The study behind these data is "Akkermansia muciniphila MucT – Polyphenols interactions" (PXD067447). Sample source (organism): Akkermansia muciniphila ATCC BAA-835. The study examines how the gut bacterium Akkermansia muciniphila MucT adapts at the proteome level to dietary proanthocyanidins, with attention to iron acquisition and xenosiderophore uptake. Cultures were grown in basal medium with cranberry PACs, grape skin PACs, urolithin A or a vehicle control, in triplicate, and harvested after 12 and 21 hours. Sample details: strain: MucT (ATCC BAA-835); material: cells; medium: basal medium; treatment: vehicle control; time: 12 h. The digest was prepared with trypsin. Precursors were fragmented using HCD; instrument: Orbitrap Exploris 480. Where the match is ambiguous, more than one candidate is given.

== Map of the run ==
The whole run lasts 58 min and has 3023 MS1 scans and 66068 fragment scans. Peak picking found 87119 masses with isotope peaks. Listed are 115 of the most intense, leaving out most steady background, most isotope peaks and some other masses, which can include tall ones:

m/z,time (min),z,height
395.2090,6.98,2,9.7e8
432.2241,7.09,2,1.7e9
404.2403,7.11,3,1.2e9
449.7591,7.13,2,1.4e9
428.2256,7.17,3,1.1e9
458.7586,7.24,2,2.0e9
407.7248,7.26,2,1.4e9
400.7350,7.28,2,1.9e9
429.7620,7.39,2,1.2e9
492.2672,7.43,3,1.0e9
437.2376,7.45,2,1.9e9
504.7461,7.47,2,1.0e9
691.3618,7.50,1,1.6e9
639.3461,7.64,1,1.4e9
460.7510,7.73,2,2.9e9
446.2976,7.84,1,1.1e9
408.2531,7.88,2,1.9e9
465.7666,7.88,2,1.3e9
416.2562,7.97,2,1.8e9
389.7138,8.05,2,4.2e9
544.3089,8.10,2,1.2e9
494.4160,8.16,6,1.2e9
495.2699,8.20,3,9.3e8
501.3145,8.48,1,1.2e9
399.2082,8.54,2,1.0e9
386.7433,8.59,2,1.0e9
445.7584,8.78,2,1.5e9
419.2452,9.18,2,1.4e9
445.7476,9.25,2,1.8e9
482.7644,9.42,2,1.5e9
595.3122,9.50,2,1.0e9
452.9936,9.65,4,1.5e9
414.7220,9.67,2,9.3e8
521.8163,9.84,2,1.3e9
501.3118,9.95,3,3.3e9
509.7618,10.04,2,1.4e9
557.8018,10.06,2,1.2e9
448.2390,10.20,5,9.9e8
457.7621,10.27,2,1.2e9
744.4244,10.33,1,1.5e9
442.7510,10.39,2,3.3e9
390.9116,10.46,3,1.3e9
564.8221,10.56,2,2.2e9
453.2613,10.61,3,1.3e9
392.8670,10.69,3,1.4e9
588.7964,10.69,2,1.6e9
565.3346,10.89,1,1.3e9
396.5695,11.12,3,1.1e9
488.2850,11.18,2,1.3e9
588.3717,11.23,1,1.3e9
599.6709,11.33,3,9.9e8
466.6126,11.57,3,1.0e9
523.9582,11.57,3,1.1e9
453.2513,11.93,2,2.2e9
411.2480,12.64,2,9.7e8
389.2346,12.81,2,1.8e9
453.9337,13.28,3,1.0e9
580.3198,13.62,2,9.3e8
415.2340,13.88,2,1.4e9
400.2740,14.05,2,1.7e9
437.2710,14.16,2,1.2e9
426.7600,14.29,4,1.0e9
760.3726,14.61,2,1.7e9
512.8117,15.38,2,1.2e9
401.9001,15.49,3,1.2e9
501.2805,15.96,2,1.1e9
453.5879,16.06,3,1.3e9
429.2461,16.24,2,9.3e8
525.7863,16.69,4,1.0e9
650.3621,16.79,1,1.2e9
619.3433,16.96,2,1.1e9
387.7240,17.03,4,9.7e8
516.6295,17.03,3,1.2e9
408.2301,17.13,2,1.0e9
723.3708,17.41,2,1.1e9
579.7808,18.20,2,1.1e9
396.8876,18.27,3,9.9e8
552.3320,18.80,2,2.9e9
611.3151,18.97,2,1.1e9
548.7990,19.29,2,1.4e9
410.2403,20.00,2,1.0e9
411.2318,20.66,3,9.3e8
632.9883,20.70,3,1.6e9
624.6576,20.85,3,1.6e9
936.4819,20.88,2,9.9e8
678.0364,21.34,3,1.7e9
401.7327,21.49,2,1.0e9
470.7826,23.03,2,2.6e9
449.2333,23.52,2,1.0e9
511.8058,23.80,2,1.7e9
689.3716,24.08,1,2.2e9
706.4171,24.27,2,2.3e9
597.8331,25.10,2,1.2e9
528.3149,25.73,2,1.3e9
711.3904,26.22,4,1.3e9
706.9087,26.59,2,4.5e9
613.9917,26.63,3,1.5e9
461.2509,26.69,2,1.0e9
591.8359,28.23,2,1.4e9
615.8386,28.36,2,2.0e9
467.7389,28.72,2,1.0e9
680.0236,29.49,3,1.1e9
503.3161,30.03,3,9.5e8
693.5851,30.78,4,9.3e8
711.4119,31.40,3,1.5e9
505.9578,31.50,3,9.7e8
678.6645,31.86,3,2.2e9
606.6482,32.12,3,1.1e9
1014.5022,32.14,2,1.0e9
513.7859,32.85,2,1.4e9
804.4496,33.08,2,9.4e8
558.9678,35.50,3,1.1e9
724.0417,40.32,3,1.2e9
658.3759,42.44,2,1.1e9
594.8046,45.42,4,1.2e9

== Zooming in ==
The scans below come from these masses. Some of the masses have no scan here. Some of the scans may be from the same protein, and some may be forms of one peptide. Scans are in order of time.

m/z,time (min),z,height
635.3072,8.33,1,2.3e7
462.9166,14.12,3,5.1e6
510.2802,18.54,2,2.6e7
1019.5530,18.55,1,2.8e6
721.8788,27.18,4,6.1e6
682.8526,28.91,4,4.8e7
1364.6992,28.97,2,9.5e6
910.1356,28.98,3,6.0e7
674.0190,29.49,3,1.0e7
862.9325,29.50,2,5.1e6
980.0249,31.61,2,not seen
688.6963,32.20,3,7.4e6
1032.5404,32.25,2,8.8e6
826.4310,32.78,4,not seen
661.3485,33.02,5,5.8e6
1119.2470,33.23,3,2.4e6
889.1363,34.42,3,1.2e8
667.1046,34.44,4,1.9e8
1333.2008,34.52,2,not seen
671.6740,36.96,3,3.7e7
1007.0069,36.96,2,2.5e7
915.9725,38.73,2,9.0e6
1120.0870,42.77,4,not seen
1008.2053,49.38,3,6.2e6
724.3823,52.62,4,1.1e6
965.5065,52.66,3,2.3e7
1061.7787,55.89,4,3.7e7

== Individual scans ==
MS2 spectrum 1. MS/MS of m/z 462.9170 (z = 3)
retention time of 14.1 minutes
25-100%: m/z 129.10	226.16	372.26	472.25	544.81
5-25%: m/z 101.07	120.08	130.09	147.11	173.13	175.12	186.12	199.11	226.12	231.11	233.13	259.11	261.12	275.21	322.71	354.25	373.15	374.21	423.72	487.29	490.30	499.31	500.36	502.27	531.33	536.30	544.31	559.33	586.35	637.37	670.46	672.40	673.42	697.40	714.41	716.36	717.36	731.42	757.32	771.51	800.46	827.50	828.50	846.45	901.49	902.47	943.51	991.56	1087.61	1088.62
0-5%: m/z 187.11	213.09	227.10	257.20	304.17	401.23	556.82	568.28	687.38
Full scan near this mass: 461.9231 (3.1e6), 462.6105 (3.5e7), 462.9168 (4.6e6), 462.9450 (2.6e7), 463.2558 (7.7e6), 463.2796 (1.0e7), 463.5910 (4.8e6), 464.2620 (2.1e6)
Assignment: GSVSLPN(+0.98)GTGKNVR (confidence 0.65) or something unlisted (confidence 0.35)
Source protein: Large ribosomal subunit protein uL1 (rplA, B2UQY5), if the peptide is right
Assignments:
m/z 175.12: y1
m/z 731.42: y7
m/z 846.45: y8
m/z 423.72: y8++
m/z 943.51: y9
m/z 472.25: y9++
m/z 499.31: y4-NH3
m/z 226.12: b3-H2O

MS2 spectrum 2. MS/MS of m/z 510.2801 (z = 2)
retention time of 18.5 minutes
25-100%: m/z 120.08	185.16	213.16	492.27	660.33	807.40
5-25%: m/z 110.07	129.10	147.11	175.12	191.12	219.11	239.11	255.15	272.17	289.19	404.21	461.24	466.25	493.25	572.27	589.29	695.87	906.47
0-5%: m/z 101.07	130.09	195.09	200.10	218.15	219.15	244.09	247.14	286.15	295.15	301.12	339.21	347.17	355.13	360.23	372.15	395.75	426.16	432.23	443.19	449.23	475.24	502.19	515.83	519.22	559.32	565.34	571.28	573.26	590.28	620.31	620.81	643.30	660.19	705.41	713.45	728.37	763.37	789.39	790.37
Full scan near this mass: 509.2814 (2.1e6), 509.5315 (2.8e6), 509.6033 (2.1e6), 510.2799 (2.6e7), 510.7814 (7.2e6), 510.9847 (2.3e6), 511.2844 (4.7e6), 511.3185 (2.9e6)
Assignment: LVFAQGDAAK (confidence 0.99)
Source protein: Large ribosomal subunit protein uL1 (rplA, B2UQY5)
Assignments:
m/z 147.11: y1
m/z 218.15: y2
m/z 289.19: y3
m/z 461.24: y5
m/z 589.29: y6
m/z 295.15: y6++
m/z 660.33: y7
m/z 807.40: y8
m/z 906.47: y9
m/z 213.16: b2
m/z 360.23: b3
m/z 559.32: b5
m/z 129.10: y1-H2O
m/z 130.09: y1-NH3
m/z 571.28: y6-H2O
m/z 572.27: y6-NH3
m/z 286.15: y6-H2O++
m/z 789.39: y8-H2O
m/z 790.37: y8-NH3
m/z 185.16: a2
m/z 191.12: internal FA-CO
m/z 200.10: internal AQ
m/z 219.11: internal FA
m/z 219.15: internal VF-CO
m/z 244.09: internal GDA
m/z 247.14: internal VF
m/z 301.12: internal QGD
m/z 347.17: internal FAQ
m/z 372.15: internal AQGD
m/z 101.07: Imm-Q
m/z 120.08: Imm-F

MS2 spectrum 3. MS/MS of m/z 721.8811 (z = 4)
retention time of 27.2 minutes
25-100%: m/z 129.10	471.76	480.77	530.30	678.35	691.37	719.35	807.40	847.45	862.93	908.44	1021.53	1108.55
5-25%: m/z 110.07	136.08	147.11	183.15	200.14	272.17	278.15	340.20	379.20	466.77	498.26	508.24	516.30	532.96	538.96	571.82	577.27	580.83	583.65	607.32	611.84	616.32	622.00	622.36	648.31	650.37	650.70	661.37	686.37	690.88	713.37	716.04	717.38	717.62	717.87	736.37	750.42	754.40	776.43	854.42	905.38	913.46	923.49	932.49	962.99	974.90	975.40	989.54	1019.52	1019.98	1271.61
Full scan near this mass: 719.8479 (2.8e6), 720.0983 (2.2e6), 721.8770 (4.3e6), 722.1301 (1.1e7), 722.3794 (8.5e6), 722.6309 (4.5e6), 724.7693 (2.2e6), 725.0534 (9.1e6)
Assignment: RYQEAAKLVTPNKNYSITEAVETMK (confidence 0.99)
Source protein: Large ribosomal subunit protein uL1 (rplA, B2UQY5)
Assignments:
m/z 147.11: y1
m/z 278.15: y2
m/z 379.20: y3
m/z 508.24: y4
m/z 607.32: y5
m/z 678.35: y6
m/z 807.40: y7
m/z 908.44: y8
m/z 1021.53: y9
m/z 1108.55: y10
m/z 1271.61: y11
m/z 862.93: y15++
m/z 913.46: y16++
m/z 962.99: y17++
m/z 1019.52: y18++
m/z 577.27: b4
m/z 648.31: b5
m/z 719.35: b6
m/z 847.45: b7
m/z 480.77: b8++
m/z 530.30: b9++
m/z 580.83: b10++
m/z 686.37: b12++
m/z 750.42: b13++
m/z 932.49: b16++
m/z 622.00: b16+++
m/z 736.37: b19+++
m/z 129.10: y1-H2O
m/z 854.42: y15-NH3++
m/z 471.76: b8-H2O++
m/z 571.82: b10-H2O++
m/z 923.49: b16-H2O++
m/z 717.38: prec-H2O++++
m/z 717.62: prec-NH3++++
m/z 200.14: internal AK
m/z 340.20: internal PNK
m/z 136.08: Imm-Y
m/z 717.87: prec-NH3++++ isotope

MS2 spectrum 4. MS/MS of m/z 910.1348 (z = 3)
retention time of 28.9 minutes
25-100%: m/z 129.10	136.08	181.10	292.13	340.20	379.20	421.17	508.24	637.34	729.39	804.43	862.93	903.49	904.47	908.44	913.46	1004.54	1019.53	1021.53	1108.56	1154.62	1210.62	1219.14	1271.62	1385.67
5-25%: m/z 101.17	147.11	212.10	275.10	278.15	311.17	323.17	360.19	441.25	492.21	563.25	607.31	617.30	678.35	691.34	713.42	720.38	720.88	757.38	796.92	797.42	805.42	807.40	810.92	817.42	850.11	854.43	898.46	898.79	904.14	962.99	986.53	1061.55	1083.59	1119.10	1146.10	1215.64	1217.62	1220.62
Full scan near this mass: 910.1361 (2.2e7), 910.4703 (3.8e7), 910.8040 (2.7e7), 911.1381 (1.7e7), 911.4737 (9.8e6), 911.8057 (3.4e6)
Relative to scan 3, this peptide measures about 156.11 Da lighter. Shared peaks include that scan's y8, y9, y10, y11, y15++, y16++, y17++ and y18++. Shifted by that mass: scan 3's b5 to 492.21 (b4 here), b6 to 563.25 (b5 here), b7 to 691.34 (b6 here).
Assignment: YQEAAKLVTPNKNYSITEAVETMK (confidence 0.99)
Source protein: Large ribosomal subunit protein uL1 (rplA, B2UQY5)
Assignments:
m/z 147.11: y1
m/z 278.15: y2
m/z 379.20: y3
m/z 508.24: y4
m/z 607.31: y5
m/z 678.35: y6
m/z 807.40: y7
m/z 908.44: y8
m/z 1021.53: y9
m/z 1108.56: y10
m/z 1271.62: y11
m/z 1385.67: y12
m/z 757.38: y13++
m/z 862.93: y15++
m/z 913.46: y16++
m/z 962.99: y17++
m/z 1019.53: y18++
m/z 1083.59: y19++
m/z 1119.10: y20++
m/z 1154.62: y21++
m/z 1219.14: y22++
m/z 292.13: b2
m/z 421.17: b3
m/z 492.21: b4
m/z 563.25: b5
m/z 691.34: b6
m/z 804.43: b7
m/z 903.49: b8
m/z 1004.54: b9
m/z 1215.64: b11
m/z 729.39: b13++
m/z 810.92: b14++
m/z 1061.55: b19++
m/z 129.10: y1-H2O
m/z 181.10: y3-H2O++
m/z 1146.10: y21-NH3++
m/z 1210.62: y22-NH3++
m/z 275.10: b2-NH3
m/z 986.53: b9-H2O
m/z 720.38: b13-H2O++
m/z 720.88: b13-NH3++
m/z 1217.62: b22-NH3++
m/z 212.10: internal PN
m/z 340.20: internal PNK
m/z 441.25: internal TPNK
m/z 617.30: internal PNKNY
m/z 136.08: Imm-Y

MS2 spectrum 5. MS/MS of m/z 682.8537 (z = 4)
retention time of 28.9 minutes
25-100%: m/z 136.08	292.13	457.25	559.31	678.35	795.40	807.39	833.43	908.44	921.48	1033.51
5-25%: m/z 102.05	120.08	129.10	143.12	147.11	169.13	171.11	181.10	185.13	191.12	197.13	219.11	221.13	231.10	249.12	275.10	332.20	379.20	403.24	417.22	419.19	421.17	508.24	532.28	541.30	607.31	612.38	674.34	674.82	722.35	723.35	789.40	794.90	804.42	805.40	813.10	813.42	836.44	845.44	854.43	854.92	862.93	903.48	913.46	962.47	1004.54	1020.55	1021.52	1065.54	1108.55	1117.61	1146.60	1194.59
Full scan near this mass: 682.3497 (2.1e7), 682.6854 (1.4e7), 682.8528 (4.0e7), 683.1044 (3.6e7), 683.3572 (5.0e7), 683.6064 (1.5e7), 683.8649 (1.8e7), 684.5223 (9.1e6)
The same neutral mass as scan 4, in a different charge state and at about the same time. Recurring here: that scan's y5, y6, y7, y8, y9, y10, y15++ and y16++.
Assignment: YQEAAKLVTPNKNYSITEAVETMK (confidence 0.99)
Source protein: Large ribosomal subunit protein uL1 (rplA, B2UQY5)
Assignments:
m/z 147.11: y1
m/z 379.20: y3
m/z 508.24: y4
m/z 607.31: y5
m/z 678.35: y6
m/z 807.39: y7
m/z 908.44: y8
m/z 1021.52: y9
m/z 1108.55: y10
m/z 862.93: y15++
m/z 913.46: y16++
m/z 813.10: y22+++
m/z 292.13: b2
m/z 421.17: b3
m/z 804.42: b7
m/z 1004.54: b9
m/z 854.43: b15++
m/z 129.10: y1-H2O
m/z 181.10: y3-H2O++
m/z 805.40: y14-H2O++
m/z 275.10: b2-NH3
m/z 845.44: b15-H2O++
m/z 102.05: Imm-E
m/z 136.08: Imm-Y
Probable second peptide in the scan: FTPVSTTMLVNR/2 at m/z 683.36, with b2 249.12, b5 532.28, y8 921.48, y9 1020.55, y10 1117.61

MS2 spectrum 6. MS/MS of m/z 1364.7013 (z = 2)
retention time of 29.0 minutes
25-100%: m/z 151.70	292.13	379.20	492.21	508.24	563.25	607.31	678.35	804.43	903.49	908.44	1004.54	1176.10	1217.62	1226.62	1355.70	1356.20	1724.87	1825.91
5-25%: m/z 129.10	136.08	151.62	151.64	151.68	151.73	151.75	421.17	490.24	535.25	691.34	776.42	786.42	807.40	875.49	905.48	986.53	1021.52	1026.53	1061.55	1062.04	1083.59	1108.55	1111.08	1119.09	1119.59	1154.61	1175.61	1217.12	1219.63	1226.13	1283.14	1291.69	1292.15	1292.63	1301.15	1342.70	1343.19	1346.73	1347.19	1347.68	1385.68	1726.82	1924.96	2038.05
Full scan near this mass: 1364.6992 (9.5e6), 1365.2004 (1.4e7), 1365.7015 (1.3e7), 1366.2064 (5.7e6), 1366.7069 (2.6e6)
The same neutral mass as scan 5, at another charge and at about the same time. Recurring here: that scan's y3, y4, y5, y6, y7, y8, y9 and y10.
Assignment: YQEAAKLVTPNKNYSITEAVETMK (confidence 0.99)
Source protein: Large ribosomal subunit protein uL1 (rplA, B2UQY5)
Assignments:
m/z 379.20: y3
m/z 508.24: y4
m/z 607.31: y5
m/z 678.35: y6
m/z 807.40: y7
m/z 908.44: y8
m/z 1021.52: y9
m/z 1108.55: y10
m/z 1385.68: y12
m/z 1724.87: y15
m/z 1825.91: y16
m/z 1924.96: y17
m/z 2038.05: y18
m/z 1083.59: y19++
m/z 1119.09: y20++
m/z 1154.61: y21++
m/z 292.13: b2
m/z 421.17: b3
m/z 492.21: b4
m/z 563.25: b5
m/z 691.34: b6
m/z 804.43: b7
m/z 903.49: b8
m/z 1004.54: b9
m/z 1061.55: b19++
m/z 1111.08: b20++
m/z 1175.61: b21++
m/z 1226.13: b22++
m/z 129.10: y1-H2O
m/z 490.24: y4-H2O
m/z 786.42: b7-H2O
m/z 986.53: b9-H2O
m/z 1217.12: b22-H2O++
m/z 1217.62: b22-NH3++
m/z 535.25: a5
m/z 776.42: a7
m/z 875.49: a8
m/z 1355.70: prec-H2O++
m/z 1356.20: prec-NH3++
m/z 136.08: Imm-Y
m/z 1062.04: b19++ isotope
m/z 1119.59: y20++ isotope
m/z 1176.10: b21++ isotope
m/z 1226.62: b22++ isotope

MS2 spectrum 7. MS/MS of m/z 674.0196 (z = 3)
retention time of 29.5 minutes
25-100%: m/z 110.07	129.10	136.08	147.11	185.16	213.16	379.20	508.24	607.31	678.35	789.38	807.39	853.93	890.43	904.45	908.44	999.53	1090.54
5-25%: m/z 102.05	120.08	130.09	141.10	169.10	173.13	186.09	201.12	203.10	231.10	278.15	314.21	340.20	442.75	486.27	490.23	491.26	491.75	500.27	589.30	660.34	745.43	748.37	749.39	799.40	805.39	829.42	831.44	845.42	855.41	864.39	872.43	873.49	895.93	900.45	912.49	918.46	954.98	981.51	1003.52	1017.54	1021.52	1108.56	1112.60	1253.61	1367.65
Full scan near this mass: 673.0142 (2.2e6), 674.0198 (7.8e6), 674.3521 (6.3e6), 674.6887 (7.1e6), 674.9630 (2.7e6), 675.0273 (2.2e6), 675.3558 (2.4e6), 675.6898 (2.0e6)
Assignment: none found

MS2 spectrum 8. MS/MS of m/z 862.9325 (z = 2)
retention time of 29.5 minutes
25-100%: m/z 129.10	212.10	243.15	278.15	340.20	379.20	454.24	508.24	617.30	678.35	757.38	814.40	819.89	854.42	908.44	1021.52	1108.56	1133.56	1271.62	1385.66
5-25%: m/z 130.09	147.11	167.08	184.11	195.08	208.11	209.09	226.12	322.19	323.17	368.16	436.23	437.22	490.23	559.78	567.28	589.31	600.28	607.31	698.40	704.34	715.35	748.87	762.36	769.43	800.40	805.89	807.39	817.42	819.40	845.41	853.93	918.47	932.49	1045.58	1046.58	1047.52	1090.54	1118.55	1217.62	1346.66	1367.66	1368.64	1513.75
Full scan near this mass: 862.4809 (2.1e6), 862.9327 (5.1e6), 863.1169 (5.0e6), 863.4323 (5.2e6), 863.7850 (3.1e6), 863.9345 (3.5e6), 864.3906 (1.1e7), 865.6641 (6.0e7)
Compared with scan 4, this peptide measures about 1003.53 Da lighter. Shared peaks include scan 4's y6, y7, y8, y9, y10, y11, y12 and y13++. Shifted by that mass, divided by the ion's charge: scan 4's b11 to 212.10 (b2 here), b19++ to 559.78 (b10++ here).
Assignment: PNKNYSITEAVETMK (confidence 0.99)
Source protein: Large ribosomal subunit protein uL1 (rplA, B2UQY5)
Assignments:
m/z 147.11: y1
m/z 278.15: y2
m/z 379.20: y3
m/z 508.24: y4
m/z 607.31: y5
m/z 678.35: y6
m/z 807.39: y7
m/z 908.44: y8
m/z 1021.52: y9
m/z 1108.56: y10
m/z 1271.62: y11
m/z 1385.66: y12
m/z 1513.75: y13
m/z 757.38: y13++
m/z 814.40: y14++
m/z 212.10: b2
m/z 340.20: b3
m/z 454.24: b4
m/z 617.30: b5
m/z 704.34: b6
m/z 817.42: b7
m/z 918.47: b8
m/z 1047.52: b9
m/z 1118.55: b10
m/z 559.78: b10++
m/z 1217.62: b11
m/z 1346.66: b12
m/z 129.10: y1-H2O
m/z 130.09: y1-NH3
m/z 490.23: y4-H2O
m/z 1090.54: y10-H2O
m/z 1367.66: y12-H2O
m/z 1368.64: y12-NH3
m/z 748.87: y13-NH3++
m/z 805.89: y14-NH3++
m/z 195.08: b2-NH3
m/z 322.19: b3-H2O
m/z 323.17: b3-NH3
m/z 436.23: b4-H2O
m/z 437.22: b4-NH3
m/z 600.28: b5-NH3
m/z 800.40: b7-NH3
m/z 715.35: b13-H2O++
m/z 184.11: a2
m/z 589.31: a5
m/z 853.93: prec-H2O++
m/z 854.42: prec-NH3++
m/z 243.15: internal NK

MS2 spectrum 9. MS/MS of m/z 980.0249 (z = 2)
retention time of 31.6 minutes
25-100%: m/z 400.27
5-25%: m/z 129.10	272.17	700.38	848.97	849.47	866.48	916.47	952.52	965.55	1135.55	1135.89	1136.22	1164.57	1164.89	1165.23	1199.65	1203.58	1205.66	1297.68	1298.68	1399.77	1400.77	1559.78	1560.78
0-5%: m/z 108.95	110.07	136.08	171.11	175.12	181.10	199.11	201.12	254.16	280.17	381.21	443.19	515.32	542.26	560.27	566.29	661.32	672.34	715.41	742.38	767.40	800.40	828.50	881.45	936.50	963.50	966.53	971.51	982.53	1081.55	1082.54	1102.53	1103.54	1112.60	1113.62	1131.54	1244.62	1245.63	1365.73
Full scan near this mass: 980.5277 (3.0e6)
Assignment: FDPTVTVSFHLTVDPRK (confidence 0.99)
Source protein: Large ribosomal subunit protein uL1 (rplA, B2UQY5)
Assignments:
m/z 400.27: y3
m/z 715.41: y6
m/z 828.50: y7
m/z 965.55: y8
m/z 1112.60: y9
m/z 1199.65: y10
m/z 1399.77: y12
m/z 700.38: y12++
m/z 848.97: y15++
m/z 560.27: b5
m/z 661.32: b6
m/z 1131.54: b10
m/z 1244.62: b11
m/z 1559.78: b14
m/z 129.10: y1-H2O
m/z 443.19: b4-H2O
m/z 542.26: b5-H2O
m/z 742.38: b7-H2O
m/z 971.51: prec-NH3++
m/z 171.11: internal PT-CO
m/z 181.10: internal PT-H2O
m/z 199.11: internal PT
m/z 201.12: internal TV
m/z 254.16: internal PR
m/z 110.07: Imm-H
m/z 849.47: y15++ isotope
m/z 1245.63: b11 isotope
m/z 1400.77: y12 isotope
m/z 1560.78: b14 isotope

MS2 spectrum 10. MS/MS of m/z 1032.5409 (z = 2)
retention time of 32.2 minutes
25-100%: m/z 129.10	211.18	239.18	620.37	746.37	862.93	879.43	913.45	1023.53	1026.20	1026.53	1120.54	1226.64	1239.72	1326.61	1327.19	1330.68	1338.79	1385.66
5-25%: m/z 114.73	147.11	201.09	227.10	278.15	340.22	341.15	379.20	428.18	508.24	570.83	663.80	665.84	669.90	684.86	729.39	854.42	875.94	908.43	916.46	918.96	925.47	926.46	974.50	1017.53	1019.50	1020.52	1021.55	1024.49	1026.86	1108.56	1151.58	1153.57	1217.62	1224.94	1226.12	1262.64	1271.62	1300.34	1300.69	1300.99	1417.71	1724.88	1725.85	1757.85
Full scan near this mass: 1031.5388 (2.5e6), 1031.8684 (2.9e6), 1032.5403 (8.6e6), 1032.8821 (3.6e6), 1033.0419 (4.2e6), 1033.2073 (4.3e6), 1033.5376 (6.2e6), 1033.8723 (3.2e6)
Relative to scan 8, the neutral mass is about 339.22 Da heavier. Recurring here: that scan's y1, y2, y3, y4, y8, y10, y11 and y12. Shifted by that mass, divided by the ion's charge: that scan's b10++ to 729.39 (b13++ here).
Assignment: (+26.02)-LVTPNKNYSITEAVETMK (confidence 0.85) or something unlisted (confidence 0.15)
Source protein: Large ribosomal subunit protein uL1 (rplA, B2UQY5)
Assignments:
m/z 147.11: y1
m/z 278.15: y2
m/z 379.20: y3
m/z 508.24: y4
m/z 908.43: y8
m/z 1108.56: y10
m/z 1271.62: y11
m/z 1385.66: y12
m/z 862.93: y15++
m/z 913.45: y16++
m/z 239.18: b2
m/z 340.22: b3
m/z 729.39: b13++
m/z 129.10: y1-H2O
m/z 854.42: y15-NH3++
m/z 1026.53: b9-NH3
m/z 684.86: b12-H2O++
m/z 211.18: a2
m/z 1023.53: prec-H2O++

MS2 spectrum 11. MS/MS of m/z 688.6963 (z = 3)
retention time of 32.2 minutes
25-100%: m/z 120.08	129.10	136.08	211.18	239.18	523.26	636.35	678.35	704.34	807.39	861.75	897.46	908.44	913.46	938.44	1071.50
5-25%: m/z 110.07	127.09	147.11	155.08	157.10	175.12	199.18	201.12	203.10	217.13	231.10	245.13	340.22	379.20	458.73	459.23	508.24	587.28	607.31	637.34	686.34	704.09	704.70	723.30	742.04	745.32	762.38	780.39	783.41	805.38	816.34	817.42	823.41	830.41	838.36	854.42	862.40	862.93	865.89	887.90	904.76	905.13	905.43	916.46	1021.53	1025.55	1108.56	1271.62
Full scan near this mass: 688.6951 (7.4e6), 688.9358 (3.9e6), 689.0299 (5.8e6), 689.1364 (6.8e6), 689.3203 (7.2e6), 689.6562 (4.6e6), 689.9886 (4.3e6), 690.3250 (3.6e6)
The same neutral mass as scan 10, in a different charge state and at about the same time. Recurring here: that scan's y1, y3, y4, y8, y10, y11, y15++ and y16++.
Assignment: (+26.02)-LVTPNKNYSITEAVETMK (confidence 0.85) or something unlisted (confidence 0.15)
Source protein: Large ribosomal subunit protein uL1 (rplA, B2UQY5)
Assignments:
m/z 147.11: y1
m/z 379.20: y3
m/z 508.24: y4
m/z 607.31: y5
m/z 678.35: y6
m/z 807.39: y7
m/z 908.44: y8
m/z 1021.53: y9
m/z 1108.56: y10
m/z 1271.62: y11
m/z 862.93: y15++
m/z 913.46: y16++
m/z 239.18: b2
m/z 340.22: b3
m/z 129.10: y1-H2O
m/z 854.42: y15-NH3++
m/z 1025.55: b9-H2O
m/z 211.18: a2
m/z 201.12: internal VT
m/z 203.10: internal TE-CO
m/z 231.10: internal TE
m/z 704.34: internal PNKNYS
m/z 136.08: Imm-Y

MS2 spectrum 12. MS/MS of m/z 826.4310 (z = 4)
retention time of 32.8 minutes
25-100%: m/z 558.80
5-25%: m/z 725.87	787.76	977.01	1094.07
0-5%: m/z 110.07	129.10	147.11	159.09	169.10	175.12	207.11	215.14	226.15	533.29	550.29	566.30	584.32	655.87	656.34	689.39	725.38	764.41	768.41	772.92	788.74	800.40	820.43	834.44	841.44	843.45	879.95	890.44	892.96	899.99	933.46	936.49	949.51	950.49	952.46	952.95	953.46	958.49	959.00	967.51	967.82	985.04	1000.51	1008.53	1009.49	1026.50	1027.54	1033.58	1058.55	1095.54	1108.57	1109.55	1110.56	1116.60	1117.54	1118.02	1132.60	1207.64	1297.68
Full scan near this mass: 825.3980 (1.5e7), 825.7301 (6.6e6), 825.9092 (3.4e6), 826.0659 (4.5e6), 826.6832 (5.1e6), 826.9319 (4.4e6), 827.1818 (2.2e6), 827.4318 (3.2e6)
Assignment: SFPAPKFDPTVTVSFHLTVDPRKSDQMVR (confidence 0.90)
Source protein: Large ribosomal subunit protein uL1 (rplA, B2UQY5)
Assignments:
m/z 175.12: y1
m/z 533.29: y4
m/z 1116.60: y9
m/z 558.80: y9++
m/z 772.92: y13++
m/z 841.44: y14++
m/z 958.49: y16++
m/z 1058.55: y18++
m/z 843.45: y22+++
m/z 967.51: y25+++
m/z 890.44: b8
m/z 879.95: b16++
m/z 936.49: b17++
m/z 1094.07: b20++
m/z 550.29: y9-NH3++
m/z 764.41: y13-NH3++
m/z 1027.54: b19-H2O++
m/z 207.11: a2
m/z 169.10: internal PA
m/z 215.14: internal LT
m/z 226.15: internal PK
m/z 584.32: internal PRKSD
m/z 656.34: internal PAPKFD
m/z 110.07: Imm-H

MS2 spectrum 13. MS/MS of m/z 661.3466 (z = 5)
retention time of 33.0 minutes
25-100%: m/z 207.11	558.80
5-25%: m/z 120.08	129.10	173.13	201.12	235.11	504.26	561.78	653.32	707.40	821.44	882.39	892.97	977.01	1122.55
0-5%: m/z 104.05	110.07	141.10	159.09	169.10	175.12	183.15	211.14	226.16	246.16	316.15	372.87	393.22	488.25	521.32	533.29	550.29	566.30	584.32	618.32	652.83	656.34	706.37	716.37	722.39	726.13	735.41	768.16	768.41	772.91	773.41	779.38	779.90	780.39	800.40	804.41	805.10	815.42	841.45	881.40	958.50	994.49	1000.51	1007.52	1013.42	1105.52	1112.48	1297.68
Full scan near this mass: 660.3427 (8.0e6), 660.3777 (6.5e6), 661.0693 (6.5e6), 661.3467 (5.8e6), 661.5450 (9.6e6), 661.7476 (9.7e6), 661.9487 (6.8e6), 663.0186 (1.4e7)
Same neutral mass as scan 12, at another charge and at about the same time. Recurring here: that scan's y1, y4, y9++, y13++, y14++ and y16++.
Assignment: SFPAPKFDPTVTVSFHLTVDPRKSDQMVR (confidence 0.90)
Source protein: Large ribosomal subunit protein uL1 (rplA, B2UQY5)
Assignments:
m/z 175.12: y1
m/z 533.29: y4
m/z 558.80: y9++
m/z 372.87: y9+++
m/z 716.37: y12++
m/z 772.91: y13++
m/z 841.45: y14++
m/z 958.50: y16++
m/z 805.10: y21+++
m/z 235.11: b2
m/z 316.15: y5-NH3++
m/z 550.29: y9-NH3++
m/z 207.11: a2
m/z 141.10: internal PA-CO
m/z 169.10: internal PA
m/z 173.13: internal TV-CO
m/z 201.12: internal TV
m/z 226.16: internal PK
m/z 488.25: internal PKFD
m/z 584.32: internal PRKSD
m/z 656.34: internal PAPKFD
m/z 104.05: Imm-M
m/z 110.07: Imm-H
m/z 120.08: Imm-F

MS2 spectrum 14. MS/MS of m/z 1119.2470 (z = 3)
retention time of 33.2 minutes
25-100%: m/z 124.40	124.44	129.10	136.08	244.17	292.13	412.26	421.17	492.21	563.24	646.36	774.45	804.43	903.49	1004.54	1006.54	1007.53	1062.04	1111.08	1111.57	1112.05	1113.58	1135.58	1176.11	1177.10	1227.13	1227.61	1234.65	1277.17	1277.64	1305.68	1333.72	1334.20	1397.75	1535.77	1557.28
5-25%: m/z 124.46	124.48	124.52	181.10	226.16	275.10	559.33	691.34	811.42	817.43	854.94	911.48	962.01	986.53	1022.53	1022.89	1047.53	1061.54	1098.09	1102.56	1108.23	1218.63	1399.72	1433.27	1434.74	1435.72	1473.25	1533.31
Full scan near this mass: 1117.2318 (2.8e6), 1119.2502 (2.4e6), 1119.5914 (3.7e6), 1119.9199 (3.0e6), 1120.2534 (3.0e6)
Relative to scan 6, the neutral mass is about 627.33 Da heavier. Shared peaks include scan 6's b4, b5, b6, b7, b8, b9, b19++ and b20++. Moved by the same mass: that scan's y3 to 1006.54 (y9 here), y4 to 1135.58 (y10 here), y5 to 1234.65 (y11 here), y6 to 1305.68 (y12 here), y7 to 1434.74 (y13 here).
Assignment: YQEAAKLVTPNKNYSITEAVETMKSFPAPK (confidence 0.99)
Source protein: Large ribosomal subunit protein uL1 (rplA, B2UQY5)
Assignments:
m/z 244.17: y2
m/z 412.26: y4
m/z 559.33: y5
m/z 646.36: y6
m/z 774.45: y7
m/z 1006.54: y9
m/z 1135.58: y10
m/z 1234.65: y11
m/z 1305.68: y12
m/z 1434.74: y13
m/z 1535.77: y14
m/z 1227.13: y22++
m/z 292.13: b2
m/z 421.17: b3
m/z 492.21: b4
m/z 563.24: b5
m/z 691.34: b6
m/z 804.43: b7
m/z 903.49: b8
m/z 1004.54: b9
m/z 1061.54: b19++
m/z 1111.08: b20++
m/z 129.10: y1-H2O
m/z 226.16: y2-H2O
m/z 1062.04: y19-H2O++
m/z 1218.63: y22-NH3++
m/z 275.10: b2-NH3
m/z 986.53: b9-H2O
m/z 1102.56: b20-NH3++
m/z 1113.58: prec-NH3+++
m/z 136.08: Imm-Y

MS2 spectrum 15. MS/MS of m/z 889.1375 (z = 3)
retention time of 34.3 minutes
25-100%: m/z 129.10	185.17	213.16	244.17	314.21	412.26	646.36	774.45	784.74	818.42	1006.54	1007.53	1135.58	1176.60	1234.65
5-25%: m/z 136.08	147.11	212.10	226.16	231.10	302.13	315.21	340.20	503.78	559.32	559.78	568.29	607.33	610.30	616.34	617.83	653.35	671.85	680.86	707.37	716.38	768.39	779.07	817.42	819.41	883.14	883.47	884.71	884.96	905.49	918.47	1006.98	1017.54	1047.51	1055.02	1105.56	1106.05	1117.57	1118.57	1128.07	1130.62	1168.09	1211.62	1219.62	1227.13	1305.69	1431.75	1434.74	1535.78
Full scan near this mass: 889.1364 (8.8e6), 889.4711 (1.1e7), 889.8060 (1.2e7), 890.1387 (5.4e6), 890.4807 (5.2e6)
Against scan 14, this peptide measures about 690.33 Da lighter. Shared peaks include that scan's y7, y9, y10, y11, y12, y13, y14 and y22++. Moved by the same mass, divided by the ion's charge: scan 14's b8 to 213.16 (b2 here), b9 to 314.21 (b3 here), b19++ to 716.38 (b13++ here).
Assignment: LVTPNKNYSITEAVETMKSFPAPK (confidence 0.99)
Source protein: Large ribosomal subunit protein uL1 (rplA, B2UQY5)
Assignments:
m/z 147.11: y1
m/z 244.17: y2
m/z 315.21: y3
m/z 412.26: y4
m/z 559.32: y5
m/z 646.36: y6
m/z 774.45: y7
m/z 905.49: y8
m/z 1006.54: y9
m/z 503.78: y9++
m/z 1135.58: y10
m/z 568.29: y10++
m/z 1234.65: y11
m/z 617.83: y11++
m/z 1305.69: y12
m/z 653.35: y12++
m/z 1434.74: y13
m/z 1535.78: y14
m/z 768.39: y14++
m/z 1128.07: y20++
m/z 1176.60: y21++
m/z 784.74: y21+++
m/z 1227.13: y22++
m/z 818.42: y22+++
m/z 213.16: b2
m/z 314.21: b3
m/z 1017.54: b9
m/z 1130.62: b10
m/z 616.34: b11++
m/z 680.86: b12++
m/z 1431.75: b13
m/z 716.38: b13++
m/z 1211.62: b22++
m/z 129.10: y1-H2O
m/z 226.16: y2-H2O
m/z 1117.57: y10-H2O
m/z 1118.57: y10-NH3
m/z 559.78: y10-NH3++
m/z 1168.09: y21-NH3++
m/z 607.33: b11-H2O++
m/z 671.85: b12-H2O++
m/z 707.37: b13-H2O++
m/z 185.17: a2
m/z 883.14: prec-H2O+++
m/z 883.47: prec-NH3+++
m/z 212.10: internal PN
m/z 231.10: internal TE
m/z 302.13: internal TEA
m/z 340.20: internal PNK
m/z 136.08: Imm-Y

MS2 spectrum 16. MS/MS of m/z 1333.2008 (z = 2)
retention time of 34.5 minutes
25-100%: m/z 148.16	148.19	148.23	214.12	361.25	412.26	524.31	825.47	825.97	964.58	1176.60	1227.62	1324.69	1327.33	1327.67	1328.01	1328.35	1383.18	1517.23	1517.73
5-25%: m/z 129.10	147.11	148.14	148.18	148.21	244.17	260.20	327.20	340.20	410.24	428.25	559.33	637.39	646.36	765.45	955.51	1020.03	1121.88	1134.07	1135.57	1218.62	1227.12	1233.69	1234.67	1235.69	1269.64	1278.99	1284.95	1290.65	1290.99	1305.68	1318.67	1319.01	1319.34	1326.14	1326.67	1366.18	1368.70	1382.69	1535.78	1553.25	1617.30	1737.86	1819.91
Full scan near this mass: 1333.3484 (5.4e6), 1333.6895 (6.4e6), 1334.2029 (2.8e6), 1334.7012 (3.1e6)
The same neutral mass as scan 15, at another charge and at about the same time. Recurring here: that scan's y4, y5, y6, y10, y12, y14, y21++ and y22++.
Assignment: LVTPNKNYSITEAVETMKSFPAPK (confidence 0.90)
Source protein: Large ribosomal subunit protein uL1 (rplA, B2UQY5)
Assignments:
m/z 147.11: y1
m/z 244.17: y2
m/z 412.26: y4
m/z 559.33: y5
m/z 646.36: y6
m/z 1135.57: y10
m/z 1305.68: y12
m/z 1535.78: y14
m/z 1176.60: y21++
m/z 1227.12: y22++
m/z 129.10: y1-H2O
m/z 1218.62: y22-NH3++
m/z 1324.69: prec-NH3++
m/z 1227.62: y22++ isotope

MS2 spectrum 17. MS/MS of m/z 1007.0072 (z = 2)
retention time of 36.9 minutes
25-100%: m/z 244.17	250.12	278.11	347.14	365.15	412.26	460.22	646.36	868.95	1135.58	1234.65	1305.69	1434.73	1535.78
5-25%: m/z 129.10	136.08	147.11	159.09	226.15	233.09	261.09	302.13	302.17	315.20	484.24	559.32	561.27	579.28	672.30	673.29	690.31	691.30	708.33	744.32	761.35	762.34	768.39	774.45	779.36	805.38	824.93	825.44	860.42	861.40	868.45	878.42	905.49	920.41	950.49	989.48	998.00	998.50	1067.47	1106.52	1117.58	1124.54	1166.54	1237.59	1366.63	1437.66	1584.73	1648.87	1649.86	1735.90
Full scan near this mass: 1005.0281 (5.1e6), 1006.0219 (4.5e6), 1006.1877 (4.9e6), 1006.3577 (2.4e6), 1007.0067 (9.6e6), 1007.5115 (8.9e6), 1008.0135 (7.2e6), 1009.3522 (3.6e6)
Against scan 16, this peptide measures about 652.39 Da lighter. Recurring here: scan 16's y1, y2, y4, y5, y6, y10, y12 and y14.
Assignment: NYSITEAVETMKSFPAPK (confidence 0.99)
Source protein: Large ribosomal subunit protein uL1 (rplA, B2UQY5)
Assignments:
m/z 147.11: y1
m/z 244.17: y2
m/z 315.20: y3
m/z 412.26: y4
m/z 559.32: y5
m/z 646.36: y6
m/z 774.45: y7
m/z 905.49: y8
m/z 1135.58: y10
m/z 1234.65: y11
m/z 1305.69: y12
m/z 1434.73: y13
m/z 1535.78: y14
m/z 768.39: y14++
m/z 1648.87: y15
m/z 824.93: y15++
m/z 1735.90: y16
m/z 868.45: y16++
m/z 278.11: b2
m/z 365.15: b3
m/z 579.28: b5
m/z 708.33: b6
m/z 779.36: b7
m/z 878.42: b8
m/z 129.10: y1-H2O
m/z 226.15: y2-H2O
m/z 1117.58: y10-H2O
m/z 261.09: b2-NH3
m/z 347.14: b3-H2O
m/z 460.22: b4-H2O
m/z 561.27: b5-H2O
m/z 690.31: b6-H2O
m/z 761.35: b7-H2O
m/z 860.42: b8-H2O
m/z 861.40: b8-NH3
m/z 1437.66: b13-NH3
m/z 1584.73: b14-NH3
m/z 250.12: a2
m/z 998.00: prec-H2O++
m/z 998.50: prec-NH3++
m/z 302.13: internal TEA
m/z 302.17: internal SIT
m/z 136.08: Imm-Y
m/z 825.44: y15++ isotope
m/z 868.95: y16++ isotope
m/z 1649.86: y15 isotope

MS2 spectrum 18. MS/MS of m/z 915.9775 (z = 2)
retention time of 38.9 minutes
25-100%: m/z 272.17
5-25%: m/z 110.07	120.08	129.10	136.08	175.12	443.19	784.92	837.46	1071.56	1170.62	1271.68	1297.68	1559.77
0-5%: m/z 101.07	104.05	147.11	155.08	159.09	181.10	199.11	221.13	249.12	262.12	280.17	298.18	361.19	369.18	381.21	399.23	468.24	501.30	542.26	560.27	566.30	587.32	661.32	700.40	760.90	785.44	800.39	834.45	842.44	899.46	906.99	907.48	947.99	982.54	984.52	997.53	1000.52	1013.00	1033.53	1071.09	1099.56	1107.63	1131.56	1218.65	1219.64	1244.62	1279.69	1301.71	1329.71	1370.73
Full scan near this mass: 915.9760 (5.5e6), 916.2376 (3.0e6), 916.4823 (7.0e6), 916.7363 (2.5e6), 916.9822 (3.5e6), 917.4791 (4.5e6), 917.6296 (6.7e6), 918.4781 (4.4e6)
Compared with scan 9, this peptide measures about 128.09 Da lighter. Shared peaks include that scan's b5, b6, b10, b11 and b14. Moved by the same mass: scan 9's y3 to 272.17 (y2 here), y6 to 587.32 (y5 here), y7 to 700.40 (y6 here), y8 to 837.46 (y7 here), y9 to 984.52 (y8 here).
Assignment: FDPTVTVSFHLTVDPR (confidence 0.99)
Source protein: Large ribosomal subunit protein uL1 (rplA, B2UQY5)
Assignments:
m/z 175.12: y1
m/z 272.17: y2
m/z 587.32: y5
m/z 700.40: y6
m/z 837.46: y7
m/z 984.52: y8
m/z 1071.56: y9
m/z 1170.62: y10
m/z 1271.68: y11
m/z 1370.73: y12
m/z 784.92: y14++
m/z 842.44: y15++
m/z 560.27: b5
m/z 661.32: b6
m/z 1131.56: b10
m/z 1244.62: b11
m/z 1559.77: b14
m/z 443.19: b4-H2O
m/z 542.26: b5-H2O
m/z 181.10: internal PT-H2O
m/z 199.11: internal PT
m/z 280.17: internal PTV-H2O
m/z 298.18: internal PTV
m/z 399.23: internal PTVT
m/z 110.07: Imm-H
m/z 120.08: Imm-F

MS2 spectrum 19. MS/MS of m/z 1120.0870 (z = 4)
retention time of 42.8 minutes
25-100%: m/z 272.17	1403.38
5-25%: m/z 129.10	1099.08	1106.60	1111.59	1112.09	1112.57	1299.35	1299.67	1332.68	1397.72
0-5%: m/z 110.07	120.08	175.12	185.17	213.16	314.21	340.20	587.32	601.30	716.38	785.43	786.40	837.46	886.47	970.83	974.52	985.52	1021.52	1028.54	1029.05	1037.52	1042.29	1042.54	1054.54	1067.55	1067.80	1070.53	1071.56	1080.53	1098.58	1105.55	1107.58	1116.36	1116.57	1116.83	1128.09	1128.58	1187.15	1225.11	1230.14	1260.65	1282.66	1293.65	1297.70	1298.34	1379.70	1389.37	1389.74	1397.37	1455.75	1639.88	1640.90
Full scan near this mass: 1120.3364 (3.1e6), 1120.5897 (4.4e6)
Relative to scan 15, this peptide measures about 1811.93 Da heavier. The peaks in common include scan 15's b2, b3 and b13++.
Assignment: LVTPNKNYSITEAVETMKSFPAPKFDPTVTVSFHLTVDPR (confidence 0.90)
Source protein: Large ribosomal subunit protein uL1 (rplA, B2UQY5)
Assignments:
m/z 175.12: y1
m/z 272.17: y2
m/z 587.32: y5
m/z 837.46: y7
m/z 1071.56: y9
m/z 1028.54: y18++
m/z 1116.57: y30+++
m/z 213.16: b2
m/z 314.21: b3
m/z 716.38: b13++
m/z 185.17: a2
m/z 340.20: internal PNK
m/z 110.07: Imm-H
m/z 120.08: Imm-F
m/z 1029.05: y18++ isotope

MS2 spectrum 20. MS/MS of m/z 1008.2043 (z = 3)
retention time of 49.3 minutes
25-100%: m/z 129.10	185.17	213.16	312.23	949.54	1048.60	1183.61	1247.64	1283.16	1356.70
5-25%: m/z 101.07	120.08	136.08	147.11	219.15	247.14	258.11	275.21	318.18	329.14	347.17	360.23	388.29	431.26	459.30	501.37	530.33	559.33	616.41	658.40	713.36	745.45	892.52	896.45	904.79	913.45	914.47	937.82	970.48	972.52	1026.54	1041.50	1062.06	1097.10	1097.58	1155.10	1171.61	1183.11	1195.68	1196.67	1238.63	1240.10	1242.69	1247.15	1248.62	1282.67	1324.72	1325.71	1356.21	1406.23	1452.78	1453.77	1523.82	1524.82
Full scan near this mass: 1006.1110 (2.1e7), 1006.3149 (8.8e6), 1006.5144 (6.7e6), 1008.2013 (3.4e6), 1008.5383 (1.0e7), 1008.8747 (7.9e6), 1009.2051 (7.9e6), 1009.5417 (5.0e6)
Assignment: VLVFAQGDAAKAAQEAGAEFVGFEDLIKK (confidence 0.99)
Source protein: Large ribosomal subunit protein uL1 (rplA, B2UQY5)
Assignments:
m/z 147.11: y1
m/z 275.21: y2
m/z 388.29: y3
m/z 501.37: y4
m/z 616.41: y5
m/z 745.45: y6
m/z 892.52: y7
m/z 949.54: y8
m/z 1048.60: y9
m/z 1195.68: y10
m/z 1324.72: y11
m/z 1452.78: y13
m/z 1523.82: y14
m/z 1097.10: y21++
m/z 1183.11: y23++
m/z 1247.15: y24++
m/z 1282.67: y25++
m/z 1356.21: y26++
m/z 213.16: b2
m/z 312.23: b3
m/z 459.30: b4
m/z 530.33: b5
m/z 658.40: b6
m/z 972.52: b10
m/z 1242.69: b13
m/z 914.47: b19++
m/z 129.10: y1-H2O
m/z 1238.63: y24-NH3++
m/z 1453.77: y28-NH3++
m/z 185.17: a2
m/z 219.15: internal VF-CO
m/z 247.14: internal VF
m/z 258.11: internal QE
m/z 318.18: internal VFA
m/z 329.14: internal AQE
m/z 347.17: internal FAQ
m/z 360.23: internal LVF
m/z 101.07: Imm-Q
m/z 120.08: Imm-F
m/z 1524.82: y14 isotope

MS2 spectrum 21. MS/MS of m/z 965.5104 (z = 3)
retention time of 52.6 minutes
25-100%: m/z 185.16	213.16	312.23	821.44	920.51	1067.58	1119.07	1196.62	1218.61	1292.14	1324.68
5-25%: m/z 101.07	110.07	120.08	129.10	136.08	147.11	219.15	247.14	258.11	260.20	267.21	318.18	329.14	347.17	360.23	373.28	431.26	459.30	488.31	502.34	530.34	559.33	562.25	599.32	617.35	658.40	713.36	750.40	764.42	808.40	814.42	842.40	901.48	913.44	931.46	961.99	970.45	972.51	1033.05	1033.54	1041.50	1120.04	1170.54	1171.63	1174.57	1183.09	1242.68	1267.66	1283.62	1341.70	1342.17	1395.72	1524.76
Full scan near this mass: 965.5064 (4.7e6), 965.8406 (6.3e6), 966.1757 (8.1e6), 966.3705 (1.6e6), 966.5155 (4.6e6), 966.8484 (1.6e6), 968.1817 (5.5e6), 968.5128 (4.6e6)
Relative to scan 20, the neutral mass is about 128.08 Da lighter. Recurring here: scan 20's b2, b3, b4, b5, b6, b10, b13 and y1. Shifted by that mass: scan 20's y7 to 764.42 (y6 here), y8 to 821.44 (y7 here), y9 to 920.51 (y8 here), y10 to 1067.58 (y9 here), y11 to 1196.62 (y10 here).
Assignment: VLVFAQGDAAKAAQEAGAEFVGFEDLIK (confidence 0.90)
Source protein: Large ribosomal subunit protein uL1 (rplA, B2UQY5)
Assignments:
m/z 147.11: y1
m/z 260.20: y2
m/z 373.28: y3
m/z 488.31: y4
m/z 617.35: y5
m/z 764.42: y6
m/z 821.44: y7
m/z 920.51: y8
m/z 1067.58: y9
m/z 1196.62: y10
m/z 1267.66: y11
m/z 1324.68: y12
m/z 1395.72: y13
m/z 1524.76: y14
m/z 961.99: y18++
m/z 1033.05: y20++
m/z 1119.07: y22++
m/z 1183.09: y23++
m/z 1218.61: y24++
m/z 1292.14: y25++
m/z 213.16: b2
m/z 312.23: b3
m/z 459.30: b4
m/z 530.34: b5
m/z 658.40: b6
m/z 901.48: b9
m/z 972.51: b10
m/z 1171.63: b12
m/z 1242.68: b13
m/z 750.40: b15++
m/z 814.42: b17++
m/z 129.10: y1-H2O
m/z 1174.57: y23-NH3++
m/z 1283.62: y25-NH3++
m/z 185.16: a2
m/z 502.34: a5
m/z 219.15: internal VF-CO
m/z 247.14: internal VF
m/z 258.11: internal QE
m/z 318.18: internal VFA
m/z 329.14: internal AQE
m/z 347.17: internal FAQ
m/z 360.23: internal LVF
m/z 101.07: Imm-Q
m/z 120.08: Imm-F
m/z 1033.54: y20++ isotope

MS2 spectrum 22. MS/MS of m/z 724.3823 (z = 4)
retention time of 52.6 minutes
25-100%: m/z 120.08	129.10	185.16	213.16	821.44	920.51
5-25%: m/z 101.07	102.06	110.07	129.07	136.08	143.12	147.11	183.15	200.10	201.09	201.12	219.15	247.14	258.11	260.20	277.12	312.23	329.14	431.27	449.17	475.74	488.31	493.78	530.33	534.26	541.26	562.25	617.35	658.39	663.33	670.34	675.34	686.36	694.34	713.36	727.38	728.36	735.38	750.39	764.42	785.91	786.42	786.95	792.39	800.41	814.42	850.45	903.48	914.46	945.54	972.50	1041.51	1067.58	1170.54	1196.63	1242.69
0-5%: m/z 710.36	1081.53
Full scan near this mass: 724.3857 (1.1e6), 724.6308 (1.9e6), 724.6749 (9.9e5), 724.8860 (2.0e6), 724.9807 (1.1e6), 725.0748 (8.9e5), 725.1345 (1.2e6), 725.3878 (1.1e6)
The same neutral mass as scan 21, in a different charge state and at about the same time. Recurring here: that scan's y2, y4, y5, y6, y7, y8, y9 and y10.
Assignment: VLVFAQGDAAKAAQEAGAEFVGFEDLIK (confidence 0.99)
Source protein: Large ribosomal subunit protein uL1 (rplA, B2UQY5)
Assignments:
m/z 147.11: y1
m/z 260.20: y2
m/z 488.31: y4
m/z 617.35: y5
m/z 764.42: y6
m/z 821.44: y7
m/z 920.51: y8
m/z 1067.58: y9
m/z 1196.63: y10
m/z 727.38: y21+++
m/z 213.16: b2
m/z 312.23: b3
m/z 530.33: b5
m/z 658.39: b6
m/z 972.50: b10
m/z 1242.69: b13
m/z 750.39: b15++
m/z 785.91: b16++
m/z 814.42: b17++
m/z 914.46: b19++
m/z 129.10: y1-H2O
m/z 903.48: y8-NH3
m/z 1081.53: y21-H2O++
m/z 185.16: a2
m/z 129.07: internal AG
m/z 200.10: internal AQ
m/z 201.09: internal EA
m/z 219.15: internal VF-CO
m/z 247.14: internal VF
m/z 258.11: internal QE
m/z 277.12: internal EF
m/z 329.14: internal AQE
m/z 431.27: internal LVFA
m/z 449.17: internal GFED
m/z 101.07: Imm-Q
m/z 102.06: Imm-E
m/z 120.08: Imm-F
m/z 786.42: b16++ isotope

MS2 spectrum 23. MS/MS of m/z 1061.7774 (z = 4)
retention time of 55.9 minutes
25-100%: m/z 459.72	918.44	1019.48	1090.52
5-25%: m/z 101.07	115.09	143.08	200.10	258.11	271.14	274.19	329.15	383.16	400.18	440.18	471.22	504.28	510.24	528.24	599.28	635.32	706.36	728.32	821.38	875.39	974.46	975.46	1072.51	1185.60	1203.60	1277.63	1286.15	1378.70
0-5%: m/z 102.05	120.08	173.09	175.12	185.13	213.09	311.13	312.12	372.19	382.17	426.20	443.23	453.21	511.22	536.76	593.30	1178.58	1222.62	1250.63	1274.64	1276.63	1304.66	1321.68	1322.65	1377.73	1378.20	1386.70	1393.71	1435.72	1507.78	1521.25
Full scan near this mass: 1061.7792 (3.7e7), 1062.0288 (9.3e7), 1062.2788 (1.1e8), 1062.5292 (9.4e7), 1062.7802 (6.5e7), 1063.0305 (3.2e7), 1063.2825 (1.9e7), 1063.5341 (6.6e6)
Assignment: AAQEAGAEFVGFEDLIKKVQGGFVDFDTAIATPDAMTEVR (confidence 0.99)
Source protein: Large ribosomal subunit protein uL1 (rplA, B2UQY5)
Assignments:
m/z 175.12: y1
m/z 274.19: y2
m/z 504.28: y4
m/z 635.32: y5
m/z 706.36: y6
m/z 821.38: y7
m/z 918.44: y8
m/z 459.72: y8++
m/z 1019.48: y9
m/z 510.24: y9++
m/z 1090.52: y10
m/z 1203.60: y11
m/z 1274.64: y12
m/z 143.08: b2
m/z 271.14: b3
m/z 400.18: b4
m/z 471.22: b5
m/z 528.24: b6
m/z 599.28: b7
m/z 728.32: b8
m/z 875.39: b9
m/z 974.46: b10
m/z 1521.25: b29++
m/z 1072.51: y10-H2O
m/z 536.76: y10-H2O++
m/z 1185.60: y11-H2O
m/z 593.30: y11-H2O++
m/z 382.17: b4-H2O
m/z 383.16: b4-NH3
m/z 453.21: b5-H2O
m/z 511.22: b6-NH3
m/z 115.09: a2
m/z 372.19: a4
m/z 443.23: a5
m/z 173.09: internal TA
m/z 185.13: internal AI
m/z 200.10: internal AQ
m/z 213.09: internal PD
m/z 258.11: internal QE
m/z 311.13: internal AQE-H2O
m/z 329.15: internal AQE
m/z 101.07: Imm-Q
m/z 120.08: Imm-F

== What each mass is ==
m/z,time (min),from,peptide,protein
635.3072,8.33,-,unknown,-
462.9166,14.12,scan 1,GSVSLPN(+0.98)GTGKNVR (uncertain),"rplA, if the peptide is right"
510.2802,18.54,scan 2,LVFAQGDAAK,rplA
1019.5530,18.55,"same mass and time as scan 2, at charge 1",LVFAQGDAAK,rplA
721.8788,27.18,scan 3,RYQEAAKLVTPNKNYSITEAVETMK,rplA
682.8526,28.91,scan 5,YQEAAKLVTPNKNYSITEAVETMK,rplA
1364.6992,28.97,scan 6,YQEAAKLVTPNKNYSITEAVETMK,rplA
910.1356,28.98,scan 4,YQEAAKLVTPNKNYSITEAVETMK,rplA
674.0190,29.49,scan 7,unknown,-
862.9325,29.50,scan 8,PNKNYSITEAVETMK,rplA
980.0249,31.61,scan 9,FDPTVTVSFHLTVDPRK,rplA
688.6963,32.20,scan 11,(+26.02)-LVTPNKNYSITEAVETMK,rplA
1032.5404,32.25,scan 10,(+26.02)-LVTPNKNYSITEAVETMK,rplA
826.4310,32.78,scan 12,SFPAPKFDPTVTVSFHLTVDPRKSDQMVR,rplA
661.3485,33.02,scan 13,SFPAPKFDPTVTVSFHLTVDPRKSDQMVR,rplA
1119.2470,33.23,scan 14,YQEAAKLVTPNKNYSITEAVETMKSFPAPK,rplA
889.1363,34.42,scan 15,LVTPNKNYSITEAVETMKSFPAPK,rplA
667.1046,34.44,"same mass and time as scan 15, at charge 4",LVTPNKNYSITEAVETMKSFPAPK,rplA
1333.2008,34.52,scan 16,LVTPNKNYSITEAVETMKSFPAPK,rplA
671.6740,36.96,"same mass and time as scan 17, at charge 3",NYSITEAVETMKSFPAPK,rplA
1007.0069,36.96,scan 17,NYSITEAVETMKSFPAPK,rplA
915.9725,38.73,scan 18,FDPTVTVSFHLTVDPR,rplA
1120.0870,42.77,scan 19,LVTPNKNYSITEAVETMKSFPAPKFDPTVTVSFHLTVDPR,rplA
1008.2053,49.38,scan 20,VLVFAQGDAAKAAQEAGAEFVGFEDLIKK,rplA
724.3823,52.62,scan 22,VLVFAQGDAAKAAQEAGAEFVGFEDLIK,rplA
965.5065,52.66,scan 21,VLVFAQGDAAKAAQEAGAEFVGFEDLIK,rplA
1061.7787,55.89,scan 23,AAQEAGAEFVGFEDLIKKVQGGFVDFDTAIATPDAMTEVR,rplA

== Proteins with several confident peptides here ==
- Scans 2, 3, 4, 5, 6, 8, 9, 10, 11, 12, 13, 14, 15, 16, 17, 18, 19, 20, 21, 22 and 23: 15 peptides of Large ribosomal subunit protein uL1 (rplA, B2UQY5). These scans cover residues 8-61 and 76-126 of its 233 residues. Scan 1 may belong here too.